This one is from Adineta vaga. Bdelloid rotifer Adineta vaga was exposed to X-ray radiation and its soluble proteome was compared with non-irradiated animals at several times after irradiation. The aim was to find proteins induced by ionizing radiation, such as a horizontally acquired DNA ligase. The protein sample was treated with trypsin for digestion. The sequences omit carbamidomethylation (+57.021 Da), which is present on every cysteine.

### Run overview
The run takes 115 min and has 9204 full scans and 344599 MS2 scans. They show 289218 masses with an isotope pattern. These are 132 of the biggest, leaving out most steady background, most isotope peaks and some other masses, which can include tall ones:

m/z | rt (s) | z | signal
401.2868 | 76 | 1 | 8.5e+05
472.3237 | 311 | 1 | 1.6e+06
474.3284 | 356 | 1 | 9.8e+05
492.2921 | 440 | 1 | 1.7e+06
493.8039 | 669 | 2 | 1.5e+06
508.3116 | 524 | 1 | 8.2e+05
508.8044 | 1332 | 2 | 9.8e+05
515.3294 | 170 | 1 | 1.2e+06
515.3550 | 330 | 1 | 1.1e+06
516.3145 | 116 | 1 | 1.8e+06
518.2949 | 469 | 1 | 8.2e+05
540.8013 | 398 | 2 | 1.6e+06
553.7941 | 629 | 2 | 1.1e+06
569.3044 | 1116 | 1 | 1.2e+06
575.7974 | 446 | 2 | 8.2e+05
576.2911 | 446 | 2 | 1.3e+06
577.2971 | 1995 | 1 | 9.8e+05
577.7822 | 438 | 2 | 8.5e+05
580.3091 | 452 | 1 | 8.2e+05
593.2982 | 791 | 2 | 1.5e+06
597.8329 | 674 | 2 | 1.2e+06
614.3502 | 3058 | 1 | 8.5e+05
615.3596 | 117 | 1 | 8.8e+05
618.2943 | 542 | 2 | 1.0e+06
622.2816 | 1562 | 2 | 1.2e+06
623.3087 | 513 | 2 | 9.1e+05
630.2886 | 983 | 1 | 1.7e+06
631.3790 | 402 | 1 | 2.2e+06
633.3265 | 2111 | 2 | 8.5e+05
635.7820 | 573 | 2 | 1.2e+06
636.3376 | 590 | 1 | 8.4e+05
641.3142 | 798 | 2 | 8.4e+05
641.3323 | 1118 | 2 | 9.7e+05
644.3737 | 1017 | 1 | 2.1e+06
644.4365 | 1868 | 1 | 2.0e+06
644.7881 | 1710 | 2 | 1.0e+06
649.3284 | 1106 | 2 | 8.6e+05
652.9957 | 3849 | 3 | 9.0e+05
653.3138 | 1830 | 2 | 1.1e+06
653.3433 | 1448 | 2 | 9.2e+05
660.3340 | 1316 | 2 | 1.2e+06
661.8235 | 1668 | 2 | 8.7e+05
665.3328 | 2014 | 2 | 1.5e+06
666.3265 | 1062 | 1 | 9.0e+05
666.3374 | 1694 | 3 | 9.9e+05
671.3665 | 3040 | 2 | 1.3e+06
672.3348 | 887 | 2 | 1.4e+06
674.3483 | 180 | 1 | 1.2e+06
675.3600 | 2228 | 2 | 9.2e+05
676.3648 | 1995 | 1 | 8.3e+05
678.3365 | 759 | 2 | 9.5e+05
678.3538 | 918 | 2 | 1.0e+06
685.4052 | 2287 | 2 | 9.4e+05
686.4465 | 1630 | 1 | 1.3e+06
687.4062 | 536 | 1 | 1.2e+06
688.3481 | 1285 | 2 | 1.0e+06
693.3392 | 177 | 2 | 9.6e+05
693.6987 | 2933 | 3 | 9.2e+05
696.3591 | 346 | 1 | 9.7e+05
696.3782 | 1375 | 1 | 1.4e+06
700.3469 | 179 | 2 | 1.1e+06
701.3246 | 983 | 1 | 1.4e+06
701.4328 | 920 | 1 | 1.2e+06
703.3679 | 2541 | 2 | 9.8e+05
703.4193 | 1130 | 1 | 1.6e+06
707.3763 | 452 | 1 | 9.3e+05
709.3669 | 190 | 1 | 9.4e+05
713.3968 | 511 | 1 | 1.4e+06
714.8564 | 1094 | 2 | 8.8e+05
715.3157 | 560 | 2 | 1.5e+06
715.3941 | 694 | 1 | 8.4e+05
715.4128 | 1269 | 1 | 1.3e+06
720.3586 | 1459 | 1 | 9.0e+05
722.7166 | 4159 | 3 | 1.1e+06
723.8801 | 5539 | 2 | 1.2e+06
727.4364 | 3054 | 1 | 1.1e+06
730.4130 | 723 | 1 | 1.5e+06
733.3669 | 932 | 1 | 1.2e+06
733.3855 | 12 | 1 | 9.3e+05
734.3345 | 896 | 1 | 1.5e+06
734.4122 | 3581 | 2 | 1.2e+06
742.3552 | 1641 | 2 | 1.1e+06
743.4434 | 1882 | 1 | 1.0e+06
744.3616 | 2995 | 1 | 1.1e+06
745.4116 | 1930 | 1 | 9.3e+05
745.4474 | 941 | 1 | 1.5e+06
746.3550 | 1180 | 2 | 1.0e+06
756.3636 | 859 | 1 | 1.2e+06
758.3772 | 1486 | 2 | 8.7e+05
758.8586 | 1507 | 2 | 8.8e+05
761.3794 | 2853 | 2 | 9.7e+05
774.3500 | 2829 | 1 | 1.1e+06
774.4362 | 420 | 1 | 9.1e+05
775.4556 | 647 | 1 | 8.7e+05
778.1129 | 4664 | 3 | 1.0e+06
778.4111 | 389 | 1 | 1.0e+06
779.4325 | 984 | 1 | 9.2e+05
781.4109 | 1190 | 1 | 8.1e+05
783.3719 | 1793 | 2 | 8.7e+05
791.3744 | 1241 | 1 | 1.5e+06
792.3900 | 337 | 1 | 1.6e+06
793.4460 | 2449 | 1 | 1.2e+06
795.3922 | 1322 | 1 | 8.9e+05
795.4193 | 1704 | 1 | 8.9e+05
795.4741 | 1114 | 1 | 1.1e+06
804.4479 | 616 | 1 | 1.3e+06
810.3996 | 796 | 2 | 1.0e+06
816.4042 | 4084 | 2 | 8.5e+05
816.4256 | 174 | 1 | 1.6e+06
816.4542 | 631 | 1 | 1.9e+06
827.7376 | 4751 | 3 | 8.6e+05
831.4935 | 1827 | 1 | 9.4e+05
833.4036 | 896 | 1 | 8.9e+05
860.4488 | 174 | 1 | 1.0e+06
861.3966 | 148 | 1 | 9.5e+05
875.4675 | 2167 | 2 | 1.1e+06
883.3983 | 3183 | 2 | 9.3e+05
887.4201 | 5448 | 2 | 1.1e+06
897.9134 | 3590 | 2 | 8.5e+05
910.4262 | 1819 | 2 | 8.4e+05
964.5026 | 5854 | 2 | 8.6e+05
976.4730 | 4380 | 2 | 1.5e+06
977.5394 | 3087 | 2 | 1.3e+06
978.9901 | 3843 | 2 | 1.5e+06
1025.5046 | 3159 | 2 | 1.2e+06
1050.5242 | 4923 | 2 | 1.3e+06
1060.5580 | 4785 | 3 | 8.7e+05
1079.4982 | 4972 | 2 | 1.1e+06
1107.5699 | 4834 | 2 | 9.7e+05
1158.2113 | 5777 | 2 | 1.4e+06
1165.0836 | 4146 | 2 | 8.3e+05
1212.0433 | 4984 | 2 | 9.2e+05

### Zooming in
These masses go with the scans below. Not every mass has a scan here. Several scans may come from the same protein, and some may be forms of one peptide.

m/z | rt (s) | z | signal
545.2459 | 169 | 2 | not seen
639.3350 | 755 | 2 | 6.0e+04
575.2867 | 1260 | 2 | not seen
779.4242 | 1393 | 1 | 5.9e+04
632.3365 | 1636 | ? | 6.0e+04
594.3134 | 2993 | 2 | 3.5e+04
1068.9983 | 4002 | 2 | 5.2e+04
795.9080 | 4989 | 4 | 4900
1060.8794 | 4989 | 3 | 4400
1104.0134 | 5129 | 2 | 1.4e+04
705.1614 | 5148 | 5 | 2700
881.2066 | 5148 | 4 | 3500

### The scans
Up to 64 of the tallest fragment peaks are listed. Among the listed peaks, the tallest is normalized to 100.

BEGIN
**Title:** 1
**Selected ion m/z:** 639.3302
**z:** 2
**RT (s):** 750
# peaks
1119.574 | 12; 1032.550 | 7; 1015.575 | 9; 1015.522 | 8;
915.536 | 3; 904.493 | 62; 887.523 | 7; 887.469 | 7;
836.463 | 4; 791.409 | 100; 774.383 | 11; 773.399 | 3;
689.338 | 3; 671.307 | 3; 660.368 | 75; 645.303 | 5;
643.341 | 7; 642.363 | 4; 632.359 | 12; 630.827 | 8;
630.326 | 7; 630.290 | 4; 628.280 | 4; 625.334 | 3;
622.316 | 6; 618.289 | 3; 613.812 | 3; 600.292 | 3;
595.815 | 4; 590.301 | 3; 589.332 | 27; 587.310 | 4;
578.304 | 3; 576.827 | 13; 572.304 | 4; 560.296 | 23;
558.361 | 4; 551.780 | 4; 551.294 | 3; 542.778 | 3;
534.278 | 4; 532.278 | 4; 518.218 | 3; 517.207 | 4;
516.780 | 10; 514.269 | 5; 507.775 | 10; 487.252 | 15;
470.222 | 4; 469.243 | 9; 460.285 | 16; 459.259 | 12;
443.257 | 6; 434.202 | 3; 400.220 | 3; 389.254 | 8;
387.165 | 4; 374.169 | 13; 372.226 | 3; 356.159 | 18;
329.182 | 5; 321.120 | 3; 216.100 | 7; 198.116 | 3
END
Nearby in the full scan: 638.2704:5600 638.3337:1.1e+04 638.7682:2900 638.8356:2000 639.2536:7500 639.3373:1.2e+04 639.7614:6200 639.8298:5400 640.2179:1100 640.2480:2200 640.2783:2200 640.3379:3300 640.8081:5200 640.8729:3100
Matched peaks: y7 791.409; y6 660.368; y8 904.493; y5 589.332; y10^2 560.296; b4-18 356.159; y4 460.285; b5 487.252; b4 374.169; a5 459.259; y10 1119.574; y7-17 774.383; y9-18^2 507.775; y9^2 516.780; b5-18 469.243; y3 389.254; p-18^2+i 630.827; y9-17 1015.522; y6-17 643.341; p-18^2 630.326; internal SQ 216.100; y9 1032.550; y8-17 887.469; y4-17 443.257; internal SQL 329.182; y5-17 572.304; b5-17 470.222; y6-18 642.363; y11^2 595.815; y10-17^2 551.780; b6 618.289; internal ASQL 400.220; a6 590.301; y3-17 372.226; b7 689.338; y7-18 773.399; y10-18^2 551.294
Best match: SASQLMAEANKK (0.99)
Source protein: Uncharacterized protein (IZO911_LOCUS24780, A0A814NGK9, Adineta steineri)

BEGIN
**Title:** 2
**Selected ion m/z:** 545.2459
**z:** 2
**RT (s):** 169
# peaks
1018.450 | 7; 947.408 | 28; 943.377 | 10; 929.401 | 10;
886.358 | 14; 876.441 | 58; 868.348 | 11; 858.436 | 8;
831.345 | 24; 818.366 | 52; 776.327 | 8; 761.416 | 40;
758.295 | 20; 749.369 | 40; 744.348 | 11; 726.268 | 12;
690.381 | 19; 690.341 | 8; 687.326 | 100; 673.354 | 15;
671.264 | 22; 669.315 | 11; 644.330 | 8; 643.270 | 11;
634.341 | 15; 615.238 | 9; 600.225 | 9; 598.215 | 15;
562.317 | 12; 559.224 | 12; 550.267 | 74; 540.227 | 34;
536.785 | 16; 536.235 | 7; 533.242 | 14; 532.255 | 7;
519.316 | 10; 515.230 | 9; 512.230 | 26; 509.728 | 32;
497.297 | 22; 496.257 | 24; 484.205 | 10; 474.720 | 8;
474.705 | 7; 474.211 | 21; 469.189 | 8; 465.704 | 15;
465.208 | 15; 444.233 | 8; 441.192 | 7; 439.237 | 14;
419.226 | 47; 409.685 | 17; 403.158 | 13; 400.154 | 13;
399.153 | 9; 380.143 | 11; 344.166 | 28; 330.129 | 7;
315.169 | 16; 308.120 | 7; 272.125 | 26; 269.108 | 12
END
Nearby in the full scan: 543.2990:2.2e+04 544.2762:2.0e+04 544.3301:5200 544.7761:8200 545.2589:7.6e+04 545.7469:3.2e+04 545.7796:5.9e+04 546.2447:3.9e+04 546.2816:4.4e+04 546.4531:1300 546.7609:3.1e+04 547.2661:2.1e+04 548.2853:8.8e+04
Matched peaks: y6 687.326; y5 550.267; y7 818.366; y4 419.226; b5 540.227; y9^2 509.728; y6^2 344.166; y8 947.408; a5 512.230; b3 272.125; b6 671.264; y8^2 474.211; b7 758.295; y7^2 409.685; y3-17 315.169; y8-18^2 465.208; y5-17 533.242; b8 886.358; internal MH 269.108; b8-18 868.348; a6 643.270; y6-18 669.315; b9 943.377; y8-18 929.401; internal AEMH 469.189; y9 1018.450; y5-18 532.255; p-18^2 536.235
Best match: AAEMHMSQGK (0.99)
Source protein: Uncharacterized protein (IZO911_LOCUS24780, A0A814NGK9, Adineta steineri)

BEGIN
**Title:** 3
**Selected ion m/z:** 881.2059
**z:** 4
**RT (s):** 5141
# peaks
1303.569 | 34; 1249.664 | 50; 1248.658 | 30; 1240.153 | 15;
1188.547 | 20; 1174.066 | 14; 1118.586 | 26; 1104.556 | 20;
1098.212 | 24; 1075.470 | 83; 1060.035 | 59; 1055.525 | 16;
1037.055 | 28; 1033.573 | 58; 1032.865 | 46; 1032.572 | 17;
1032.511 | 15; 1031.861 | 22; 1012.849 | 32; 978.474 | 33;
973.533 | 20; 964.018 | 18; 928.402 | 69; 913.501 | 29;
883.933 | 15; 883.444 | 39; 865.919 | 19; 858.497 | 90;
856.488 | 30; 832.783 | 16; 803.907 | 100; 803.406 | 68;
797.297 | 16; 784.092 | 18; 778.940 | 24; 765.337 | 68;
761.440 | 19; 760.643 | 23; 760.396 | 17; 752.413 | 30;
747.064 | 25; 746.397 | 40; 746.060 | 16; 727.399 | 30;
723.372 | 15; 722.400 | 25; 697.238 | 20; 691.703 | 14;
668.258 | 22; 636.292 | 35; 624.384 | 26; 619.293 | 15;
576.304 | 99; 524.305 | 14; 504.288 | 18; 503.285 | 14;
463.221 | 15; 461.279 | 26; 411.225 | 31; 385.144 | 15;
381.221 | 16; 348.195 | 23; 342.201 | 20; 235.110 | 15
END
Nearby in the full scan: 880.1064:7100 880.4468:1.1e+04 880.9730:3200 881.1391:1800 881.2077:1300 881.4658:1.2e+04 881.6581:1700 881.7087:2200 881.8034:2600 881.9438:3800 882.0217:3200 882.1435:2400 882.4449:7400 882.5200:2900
Matched peaks: y8 858.497; y21^3+i 746.397; y28^3 1012.849; b4-18 411.225; y23^2 1248.658; y20^2 1037.055; y6 624.384; y21^2 1118.586; y29^3 1031.861; b3 342.201; y7 761.440; y21^3 746.060; y7^2 381.221; y23^3 832.783; y23-17^2 1240.153; y9^2 503.285; y20^3 691.703; b22^2 1174.066
Best match: VLESGPDDNVFIYFTDHGAVGLVAFPHGVLHAK (0.90)
Source protein: Hemoglobinase (XAT740_LOCUS15704, A0A814KCJ2, Adineta ricciae) (or a close relative)

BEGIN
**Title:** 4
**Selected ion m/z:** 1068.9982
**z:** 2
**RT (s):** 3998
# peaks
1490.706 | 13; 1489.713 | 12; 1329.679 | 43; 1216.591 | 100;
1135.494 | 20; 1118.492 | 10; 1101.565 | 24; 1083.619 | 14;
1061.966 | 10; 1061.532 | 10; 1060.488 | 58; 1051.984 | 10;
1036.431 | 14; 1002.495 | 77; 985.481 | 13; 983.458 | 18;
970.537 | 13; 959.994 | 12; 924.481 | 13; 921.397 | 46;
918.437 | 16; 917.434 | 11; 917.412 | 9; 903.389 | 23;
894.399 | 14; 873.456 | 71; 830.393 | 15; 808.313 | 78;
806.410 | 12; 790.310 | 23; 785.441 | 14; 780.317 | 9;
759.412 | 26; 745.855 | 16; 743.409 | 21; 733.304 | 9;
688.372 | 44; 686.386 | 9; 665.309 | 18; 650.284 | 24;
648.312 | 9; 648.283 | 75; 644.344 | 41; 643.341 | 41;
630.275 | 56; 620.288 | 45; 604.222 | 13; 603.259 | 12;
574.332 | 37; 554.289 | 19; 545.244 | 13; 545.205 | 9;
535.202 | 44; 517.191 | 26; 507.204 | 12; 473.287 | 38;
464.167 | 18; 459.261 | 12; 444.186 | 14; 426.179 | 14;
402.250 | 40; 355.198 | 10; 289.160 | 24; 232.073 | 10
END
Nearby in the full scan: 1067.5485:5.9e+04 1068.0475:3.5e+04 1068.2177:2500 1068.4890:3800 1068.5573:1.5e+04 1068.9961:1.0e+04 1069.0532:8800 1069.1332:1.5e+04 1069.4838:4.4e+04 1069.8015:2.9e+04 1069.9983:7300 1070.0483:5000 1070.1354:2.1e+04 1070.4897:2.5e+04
Matched peaks: y11 1216.591; b7 808.313; y9 1002.495; b6 648.283; y8 873.456; p-17^2 1060.488; b6-18 630.275; b8 921.397; a6 620.288; y6 688.372; b5 535.202; y12 1329.679; y3 402.250; y4 473.287; y5 574.332; y7 759.412; b5-18 517.191; y10 1101.565; y2 289.160; b8-18 903.389; b7-18 790.310; b10 1135.494; b4 464.167; b9 1036.431; y13+i 1490.706; y9-17 985.481; a5 507.204; y13 1489.713; y16^2 917.434; internal CA 232.073; a7 780.317
Best match: ATMCALCIDVENANTALNR (0.99)
Source protein: Uncharacterized protein (IZO911_LOCUS24780, A0A814NGK9, Adineta steineri)

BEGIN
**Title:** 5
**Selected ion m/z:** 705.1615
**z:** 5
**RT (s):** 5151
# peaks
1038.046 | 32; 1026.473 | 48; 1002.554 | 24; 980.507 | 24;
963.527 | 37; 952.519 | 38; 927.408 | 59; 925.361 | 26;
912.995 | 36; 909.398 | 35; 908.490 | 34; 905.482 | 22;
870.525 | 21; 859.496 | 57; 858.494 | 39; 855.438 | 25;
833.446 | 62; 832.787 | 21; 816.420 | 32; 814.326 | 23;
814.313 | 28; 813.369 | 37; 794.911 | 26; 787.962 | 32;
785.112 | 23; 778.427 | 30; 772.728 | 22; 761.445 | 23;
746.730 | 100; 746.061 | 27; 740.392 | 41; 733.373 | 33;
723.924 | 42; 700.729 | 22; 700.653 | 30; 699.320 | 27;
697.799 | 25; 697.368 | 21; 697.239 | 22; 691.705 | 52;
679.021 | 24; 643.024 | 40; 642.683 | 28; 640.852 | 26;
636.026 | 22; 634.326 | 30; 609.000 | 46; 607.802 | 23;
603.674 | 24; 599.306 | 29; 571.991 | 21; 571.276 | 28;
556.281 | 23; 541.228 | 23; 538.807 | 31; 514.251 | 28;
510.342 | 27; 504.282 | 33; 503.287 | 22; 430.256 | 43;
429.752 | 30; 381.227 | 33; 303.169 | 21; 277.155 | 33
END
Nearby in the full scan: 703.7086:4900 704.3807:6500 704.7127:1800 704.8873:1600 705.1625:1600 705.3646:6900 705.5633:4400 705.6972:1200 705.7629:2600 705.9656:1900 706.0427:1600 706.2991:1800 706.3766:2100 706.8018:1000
Same neutral mass as scan 3, at another charge and at about the same time. Shared peaks include scan 3's y7, y7^2, y8, y9^2, y20^3, y21^3 and y23^3.
Matched peaks: b9 927.408; y20^3 691.705; b10 1026.473; y18^3 609.000; y12^3 430.256; y8 858.494; b8 813.369; y19^2 963.527; y18^2 912.995; b9-18 909.398; y7^2 381.227; y10^2 538.807; y8^2 429.752; y16-17^2 778.427; y19^3 642.683; y21^3 746.061; y27^3 980.507; y7 761.445; internal PDDNV 541.228; y9^2 503.287; y23^3 832.787
Best match: VLESGPDDNVFIYFTDHGAVGLVAFPHGVLHAK (0.90)
Source protein: Hemoglobinase (XAT740_LOCUS15704, A0A814KCJ2, Adineta ricciae) (or a close relative)

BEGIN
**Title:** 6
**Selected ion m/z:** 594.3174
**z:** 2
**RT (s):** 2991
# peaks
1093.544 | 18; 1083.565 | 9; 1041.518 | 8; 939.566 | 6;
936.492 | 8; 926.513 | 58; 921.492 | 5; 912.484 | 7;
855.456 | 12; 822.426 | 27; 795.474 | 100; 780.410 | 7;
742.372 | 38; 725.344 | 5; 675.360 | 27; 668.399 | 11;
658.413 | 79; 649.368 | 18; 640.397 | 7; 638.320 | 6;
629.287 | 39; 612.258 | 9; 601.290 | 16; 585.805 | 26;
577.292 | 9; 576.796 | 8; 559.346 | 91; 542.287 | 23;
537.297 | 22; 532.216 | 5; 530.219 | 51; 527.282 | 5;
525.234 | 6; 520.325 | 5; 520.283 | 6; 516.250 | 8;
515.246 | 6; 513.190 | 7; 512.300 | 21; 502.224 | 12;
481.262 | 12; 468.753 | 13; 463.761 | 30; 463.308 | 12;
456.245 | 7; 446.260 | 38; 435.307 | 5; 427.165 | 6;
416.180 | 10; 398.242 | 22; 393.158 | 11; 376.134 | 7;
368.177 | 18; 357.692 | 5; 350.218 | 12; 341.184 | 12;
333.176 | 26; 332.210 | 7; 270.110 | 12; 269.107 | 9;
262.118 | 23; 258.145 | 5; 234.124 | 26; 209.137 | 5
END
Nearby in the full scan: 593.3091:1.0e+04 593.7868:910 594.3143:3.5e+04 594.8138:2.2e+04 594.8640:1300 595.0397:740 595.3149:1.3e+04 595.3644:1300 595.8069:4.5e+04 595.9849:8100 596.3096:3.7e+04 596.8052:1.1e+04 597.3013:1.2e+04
Matched peaks: y7 795.474; y5 559.346; y6 658.413; y8 926.513; b4 530.219; b5 629.287; b6 742.372; y4 446.260; y8^2 463.761; a2 234.124; y3 333.176; p-17^2 585.805; b2 262.118; y9^2 537.297; y7^2 398.242; internal MHV 368.177; a5 601.290; internal MHVL 481.262; b7 855.456; internal HVL 350.218; a4 502.224; b3 393.158; internal MH 269.107; b5-17 612.258; b9 1041.518; b8 912.484; y6-18 640.397; b4-17 513.190; b3-17 376.134; internal FMHV 515.246; b6-17 725.344; y2-18 258.145
Best match: NFMHVLLGEK (0.99)
Source protein: Hemoglobinase (XAT740_LOCUS15704, A0A814KCJ2, Adineta ricciae) (or a close relative)

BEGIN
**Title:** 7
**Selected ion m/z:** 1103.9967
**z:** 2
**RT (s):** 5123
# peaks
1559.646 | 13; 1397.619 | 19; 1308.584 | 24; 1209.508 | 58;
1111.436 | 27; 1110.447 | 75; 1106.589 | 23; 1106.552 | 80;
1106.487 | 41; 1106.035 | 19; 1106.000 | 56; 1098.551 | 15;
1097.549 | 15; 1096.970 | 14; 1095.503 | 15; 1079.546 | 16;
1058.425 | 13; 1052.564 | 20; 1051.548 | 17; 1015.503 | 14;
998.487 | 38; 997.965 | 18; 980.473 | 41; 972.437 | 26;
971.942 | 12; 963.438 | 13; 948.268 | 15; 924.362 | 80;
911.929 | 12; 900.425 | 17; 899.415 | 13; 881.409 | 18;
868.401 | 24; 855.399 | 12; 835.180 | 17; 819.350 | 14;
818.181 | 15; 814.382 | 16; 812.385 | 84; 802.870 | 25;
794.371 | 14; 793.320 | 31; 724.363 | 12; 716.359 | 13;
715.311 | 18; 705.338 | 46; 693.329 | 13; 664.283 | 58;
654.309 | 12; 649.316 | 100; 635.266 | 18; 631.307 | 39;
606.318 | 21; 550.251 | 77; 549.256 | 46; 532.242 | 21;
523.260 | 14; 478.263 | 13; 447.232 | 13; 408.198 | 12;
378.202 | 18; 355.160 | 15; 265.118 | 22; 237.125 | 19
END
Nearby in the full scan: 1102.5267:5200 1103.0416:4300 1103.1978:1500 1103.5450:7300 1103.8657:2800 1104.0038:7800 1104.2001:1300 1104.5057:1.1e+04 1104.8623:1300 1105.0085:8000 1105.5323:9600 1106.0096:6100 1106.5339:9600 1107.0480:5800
Matched peaks: b6 649.316; b7 812.385; y8 924.362; b5 550.251; y9 1110.447; y10 1209.508; y6 664.283; y5 549.256; b9-18 980.473; b6-18 631.307; b9 998.487; y7 793.320; y17^2+i 972.437; y11 1308.584; b2 265.118; b5-18 532.242; a2 237.125; b8-18 881.409; b3 378.202; b10-18 1079.546; b10+i 1098.551; p-17^2 1095.503; b10 1097.549; b7-18 794.371; b8 899.415; y17-17^2 963.438; y17^2 971.942
Best match: TYLGDVYSVVWMEDSDAEK (0.99)
Source protein: Hemoglobinase (XAT740_LOCUS15704, A0A814KCJ2, Adineta ricciae) (or a close relative)

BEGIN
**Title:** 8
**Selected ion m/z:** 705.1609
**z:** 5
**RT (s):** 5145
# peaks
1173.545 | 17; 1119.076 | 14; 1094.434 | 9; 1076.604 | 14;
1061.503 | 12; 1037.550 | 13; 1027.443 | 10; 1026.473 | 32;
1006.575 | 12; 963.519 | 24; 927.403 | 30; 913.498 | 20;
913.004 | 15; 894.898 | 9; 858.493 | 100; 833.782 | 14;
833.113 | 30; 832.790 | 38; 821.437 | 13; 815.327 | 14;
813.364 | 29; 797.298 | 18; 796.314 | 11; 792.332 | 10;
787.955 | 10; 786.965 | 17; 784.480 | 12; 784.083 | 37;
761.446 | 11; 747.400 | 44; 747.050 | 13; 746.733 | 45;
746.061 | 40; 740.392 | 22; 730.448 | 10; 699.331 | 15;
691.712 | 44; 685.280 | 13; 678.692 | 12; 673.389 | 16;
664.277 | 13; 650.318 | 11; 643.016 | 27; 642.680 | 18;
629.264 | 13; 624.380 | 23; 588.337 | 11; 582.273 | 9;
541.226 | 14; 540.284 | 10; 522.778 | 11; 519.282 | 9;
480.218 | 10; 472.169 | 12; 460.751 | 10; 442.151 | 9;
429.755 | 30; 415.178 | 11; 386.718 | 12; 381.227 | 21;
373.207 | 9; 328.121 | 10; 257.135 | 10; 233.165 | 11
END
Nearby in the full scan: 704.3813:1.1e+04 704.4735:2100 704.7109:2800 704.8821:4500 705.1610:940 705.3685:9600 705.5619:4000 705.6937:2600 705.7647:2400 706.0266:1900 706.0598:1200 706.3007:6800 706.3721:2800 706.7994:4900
Same precursor as scan 5 and at about the same time. Recurring here: scan 5's y8, y8^2, y18^2, y19^2, y19^3, y20^3, y21^3 and y23^3.
Matched peaks: y8 858.493; y20^3 691.712; y21^3 746.061; y23^3 832.790; b10 1026.473; y8^2 429.755; b9 927.403; b8 813.364; y19^3+i 643.016; y19^2 963.519; y6 624.380; y7^2 381.227; y19^3 642.680; y16^2 786.965; b11 1173.545; y13^2 673.389; y18^2 913.004; internal PDDNV 541.226; y10 1076.604; y7 761.446; y11^2 588.337
Best match: VLESGPDDNVFIYFTDHGAVGLVAFPHGVLHAK (0.90)
Source protein: Hemoglobinase (XAT740_LOCUS15704, A0A814KCJ2, Adineta ricciae) (or a close relative)

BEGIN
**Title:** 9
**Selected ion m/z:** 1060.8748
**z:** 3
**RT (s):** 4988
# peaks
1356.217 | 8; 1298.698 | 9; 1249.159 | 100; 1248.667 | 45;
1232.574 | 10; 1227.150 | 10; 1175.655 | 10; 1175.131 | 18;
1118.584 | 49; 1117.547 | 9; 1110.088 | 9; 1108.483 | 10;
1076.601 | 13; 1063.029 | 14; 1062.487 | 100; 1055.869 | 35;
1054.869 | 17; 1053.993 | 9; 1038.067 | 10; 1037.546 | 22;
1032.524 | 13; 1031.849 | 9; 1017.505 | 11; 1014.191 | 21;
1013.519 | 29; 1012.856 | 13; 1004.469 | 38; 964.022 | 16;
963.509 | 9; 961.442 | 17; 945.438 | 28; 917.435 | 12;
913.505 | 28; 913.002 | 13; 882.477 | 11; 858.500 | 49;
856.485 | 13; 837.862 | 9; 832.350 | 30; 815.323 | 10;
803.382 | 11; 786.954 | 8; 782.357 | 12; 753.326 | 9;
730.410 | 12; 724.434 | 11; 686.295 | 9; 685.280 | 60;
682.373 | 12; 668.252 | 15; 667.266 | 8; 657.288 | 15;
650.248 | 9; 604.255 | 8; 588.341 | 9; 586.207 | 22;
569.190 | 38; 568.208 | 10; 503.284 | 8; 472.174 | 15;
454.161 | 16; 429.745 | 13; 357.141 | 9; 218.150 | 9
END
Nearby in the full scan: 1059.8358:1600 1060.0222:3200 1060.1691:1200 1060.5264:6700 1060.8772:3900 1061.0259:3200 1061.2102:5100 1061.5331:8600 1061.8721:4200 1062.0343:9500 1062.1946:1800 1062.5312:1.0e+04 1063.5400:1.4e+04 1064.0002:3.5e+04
Compared with scan 8, this peptide measures about 341.17 Da lighter. Shared peaks include that scan's y8, y8^2, y10, y11^2, y16^2, y18^2 and y19^2.
Matched peaks: y23^2+i 1249.159; b7 685.280; y21^2 1118.584; y8 858.500; y23^2 1248.667; b6-17 569.190; b8 832.350; y18^2+i 913.505; b9 945.438; b6 586.207; y22^2 1175.131; p-18^3 1054.869; b5-18 454.161; b7-17 668.252; b5 472.174; a7 657.288; y10 1076.601; y18^2 913.002; y28^3 1012.856; y8^2 429.745; a9 917.435; y11 1175.655; b6-18 568.208; b10 1108.483; b8-17 815.323; y19^2 963.509; b4 357.141; y2 218.150; y11^2 588.341; y21-17^2 1110.088; b7-18 667.266; y16^2 786.954; y9^2 503.284
Best match: SGPDDNVFIYFTDHGAVGLVAFPHGVLHAK (0.99)
Source protein: Hemoglobinase (XAT740_LOCUS15704, A0A814KCJ2, Adineta ricciae) (or a close relative)

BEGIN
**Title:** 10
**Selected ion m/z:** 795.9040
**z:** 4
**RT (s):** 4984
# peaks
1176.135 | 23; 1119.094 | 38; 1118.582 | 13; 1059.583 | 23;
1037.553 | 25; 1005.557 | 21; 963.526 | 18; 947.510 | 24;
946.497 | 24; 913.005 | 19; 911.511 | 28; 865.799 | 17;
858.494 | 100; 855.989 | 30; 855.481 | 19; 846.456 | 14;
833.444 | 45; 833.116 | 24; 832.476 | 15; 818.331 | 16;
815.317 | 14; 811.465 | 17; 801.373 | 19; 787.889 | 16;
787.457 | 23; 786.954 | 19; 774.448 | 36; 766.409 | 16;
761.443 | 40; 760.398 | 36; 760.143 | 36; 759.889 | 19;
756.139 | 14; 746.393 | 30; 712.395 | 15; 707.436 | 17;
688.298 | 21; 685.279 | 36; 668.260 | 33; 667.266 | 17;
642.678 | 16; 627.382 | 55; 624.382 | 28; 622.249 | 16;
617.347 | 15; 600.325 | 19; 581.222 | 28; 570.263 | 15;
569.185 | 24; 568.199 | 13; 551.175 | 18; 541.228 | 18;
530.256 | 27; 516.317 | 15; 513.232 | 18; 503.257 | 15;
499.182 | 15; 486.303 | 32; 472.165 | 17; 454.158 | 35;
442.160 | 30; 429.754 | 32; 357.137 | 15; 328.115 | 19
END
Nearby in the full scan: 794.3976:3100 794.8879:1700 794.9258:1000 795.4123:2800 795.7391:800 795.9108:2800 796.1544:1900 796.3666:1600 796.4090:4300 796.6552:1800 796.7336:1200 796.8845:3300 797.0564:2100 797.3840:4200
The same neutral mass as scan 9, at another charge and at about the same time. Shared peaks include scan 9's b5, b7, y8, y8^2, y16^2, y18^2, y19^2 and y21^2.
Matched peaks: y8 858.494; y7 761.443; b7 685.279; y28^4+2i 760.398; y28^4+i 760.143; b5-18 454.158; b7-17 668.260; y8^2 429.754; y17^2+i 855.989; y6 624.382; b6-17 569.185; y10-17 1059.583; y16^2+i 787.457; y9 1005.557; y16^2 786.954; internal PDD 328.115; y28^4 759.889; y18^2 913.005; y17^2 855.481; y19^2 963.526; internal PDDNV 541.228; b5 472.165; y24^3 865.799; b7-18 667.266; y19^3 642.678; b4 357.137; b8-17 815.317; y21^2 1118.582; b6-18 568.199
Best match: SGPDDNVFIYFTDHGAVGLVAFPHGVLHAK (0.90)
Source protein: Hemoglobinase (XAT740_LOCUS15704, A0A814KCJ2, Adineta ricciae) (or a close relative)

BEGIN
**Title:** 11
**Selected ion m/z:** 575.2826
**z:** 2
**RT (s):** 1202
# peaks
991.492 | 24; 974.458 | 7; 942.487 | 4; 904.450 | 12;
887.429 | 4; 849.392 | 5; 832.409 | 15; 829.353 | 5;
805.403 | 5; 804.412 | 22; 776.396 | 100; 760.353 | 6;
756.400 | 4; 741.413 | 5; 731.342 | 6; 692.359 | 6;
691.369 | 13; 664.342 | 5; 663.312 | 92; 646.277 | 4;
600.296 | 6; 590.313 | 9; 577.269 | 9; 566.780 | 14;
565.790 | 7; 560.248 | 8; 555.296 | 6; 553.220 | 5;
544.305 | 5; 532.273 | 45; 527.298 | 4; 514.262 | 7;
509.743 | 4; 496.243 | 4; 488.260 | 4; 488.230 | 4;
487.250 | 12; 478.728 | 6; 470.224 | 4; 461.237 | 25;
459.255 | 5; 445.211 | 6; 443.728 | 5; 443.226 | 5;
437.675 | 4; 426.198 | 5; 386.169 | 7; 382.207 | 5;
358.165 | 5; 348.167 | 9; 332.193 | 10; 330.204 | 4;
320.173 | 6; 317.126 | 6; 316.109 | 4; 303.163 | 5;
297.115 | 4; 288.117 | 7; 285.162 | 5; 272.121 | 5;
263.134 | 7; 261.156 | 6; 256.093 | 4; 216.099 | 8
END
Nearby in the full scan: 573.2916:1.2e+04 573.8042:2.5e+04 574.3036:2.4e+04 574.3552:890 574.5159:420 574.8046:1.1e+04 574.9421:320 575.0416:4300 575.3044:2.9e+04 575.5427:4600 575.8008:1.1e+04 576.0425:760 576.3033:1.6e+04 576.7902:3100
Compared with scan 1, the neutral mass is about 128.10 Da lighter. Shared peaks include that scan's b5. Moved by the same mass: scan 1's y3 to 261.156 (y2 here), y4 to 332.193 (y3 here), y5 to 461.237 (y4 here), y6 to 532.273 (y5 here), y7 to 663.312 (y6 here).
Matched peaks: y7 776.396; y6 663.312; y5 532.273; y4 461.237; y9 991.492; y8 904.450; b5 487.250; y3 332.193; internal SQ 216.099; y5-18 514.262; y9-17 974.458; internal AEAN 386.169; internal LMAE 445.211; y2 261.156; y8-18^2 443.728; a5 459.255; internal AEA 272.121; y4-18 443.226; y8-17 887.429; b5-17 470.224; y9^2 496.243
Best match: SASQLMAEANK (0.99)
Source protein: Uncharacterized protein (IZO911_LOCUS24780, A0A814NGK9, Adineta steineri)

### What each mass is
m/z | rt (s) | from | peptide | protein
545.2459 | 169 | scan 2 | AAEMHMSQGK | Uncharacterized protein (A0A814NGK9)
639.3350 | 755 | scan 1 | SASQLMAEANKK | Uncharacterized protein (A0A814NGK9)
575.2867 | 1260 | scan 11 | SASQLMAEANK | Uncharacterized protein (A0A814NGK9)
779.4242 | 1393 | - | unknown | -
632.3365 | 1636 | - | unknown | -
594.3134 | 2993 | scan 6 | NFMHVLLGEK | Hemoglobinase (A0A814KCJ2) (or a close relative)
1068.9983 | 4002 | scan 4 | ATMCALCIDVENANTALNR | Uncharacterized protein (A0A814NGK9)
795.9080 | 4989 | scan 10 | SGPDDNVFIYFTDHGAVGLVAFPHGVLHAK | Hemoglobinase (A0A814KCJ2) (or a close relative)
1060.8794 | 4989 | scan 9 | SGPDDNVFIYFTDHGAVGLVAFPHGVLHAK | Hemoglobinase (A0A814KCJ2) (or a close relative)
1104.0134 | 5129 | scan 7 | TYLGDVYSVVWMEDSDAEK | Hemoglobinase (A0A814KCJ2) (or a close relative)
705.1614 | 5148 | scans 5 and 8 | VLESGPDDNVFIYFTDHGAVGLVAFPHGVLHAK | Hemoglobinase (A0A814KCJ2) (or a close relative)
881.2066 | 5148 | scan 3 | VLESGPDDNVFIYFTDHGAVGLVAFPHGVLHAK | Hemoglobinase (A0A814KCJ2) (or a close relative)

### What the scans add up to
- Scans 1, 2, 4 and 11: 4 peptides of Uncharacterized protein (IZO911_LOCUS24780, A0A814NGK9, Adineta steineri). These scans cover residues 9-20, 105-114 and 206-224 of its 293 residues.
- Scans 3, 5, 6, 7, 8, 9 and 10: 4 peptides of Hemoglobinase (XAT740_LOCUS15704, A0A814KCJ2, Adineta ricciae). These scans cover residues 107-116, 127-159 and 223-241 of its 1230 residues.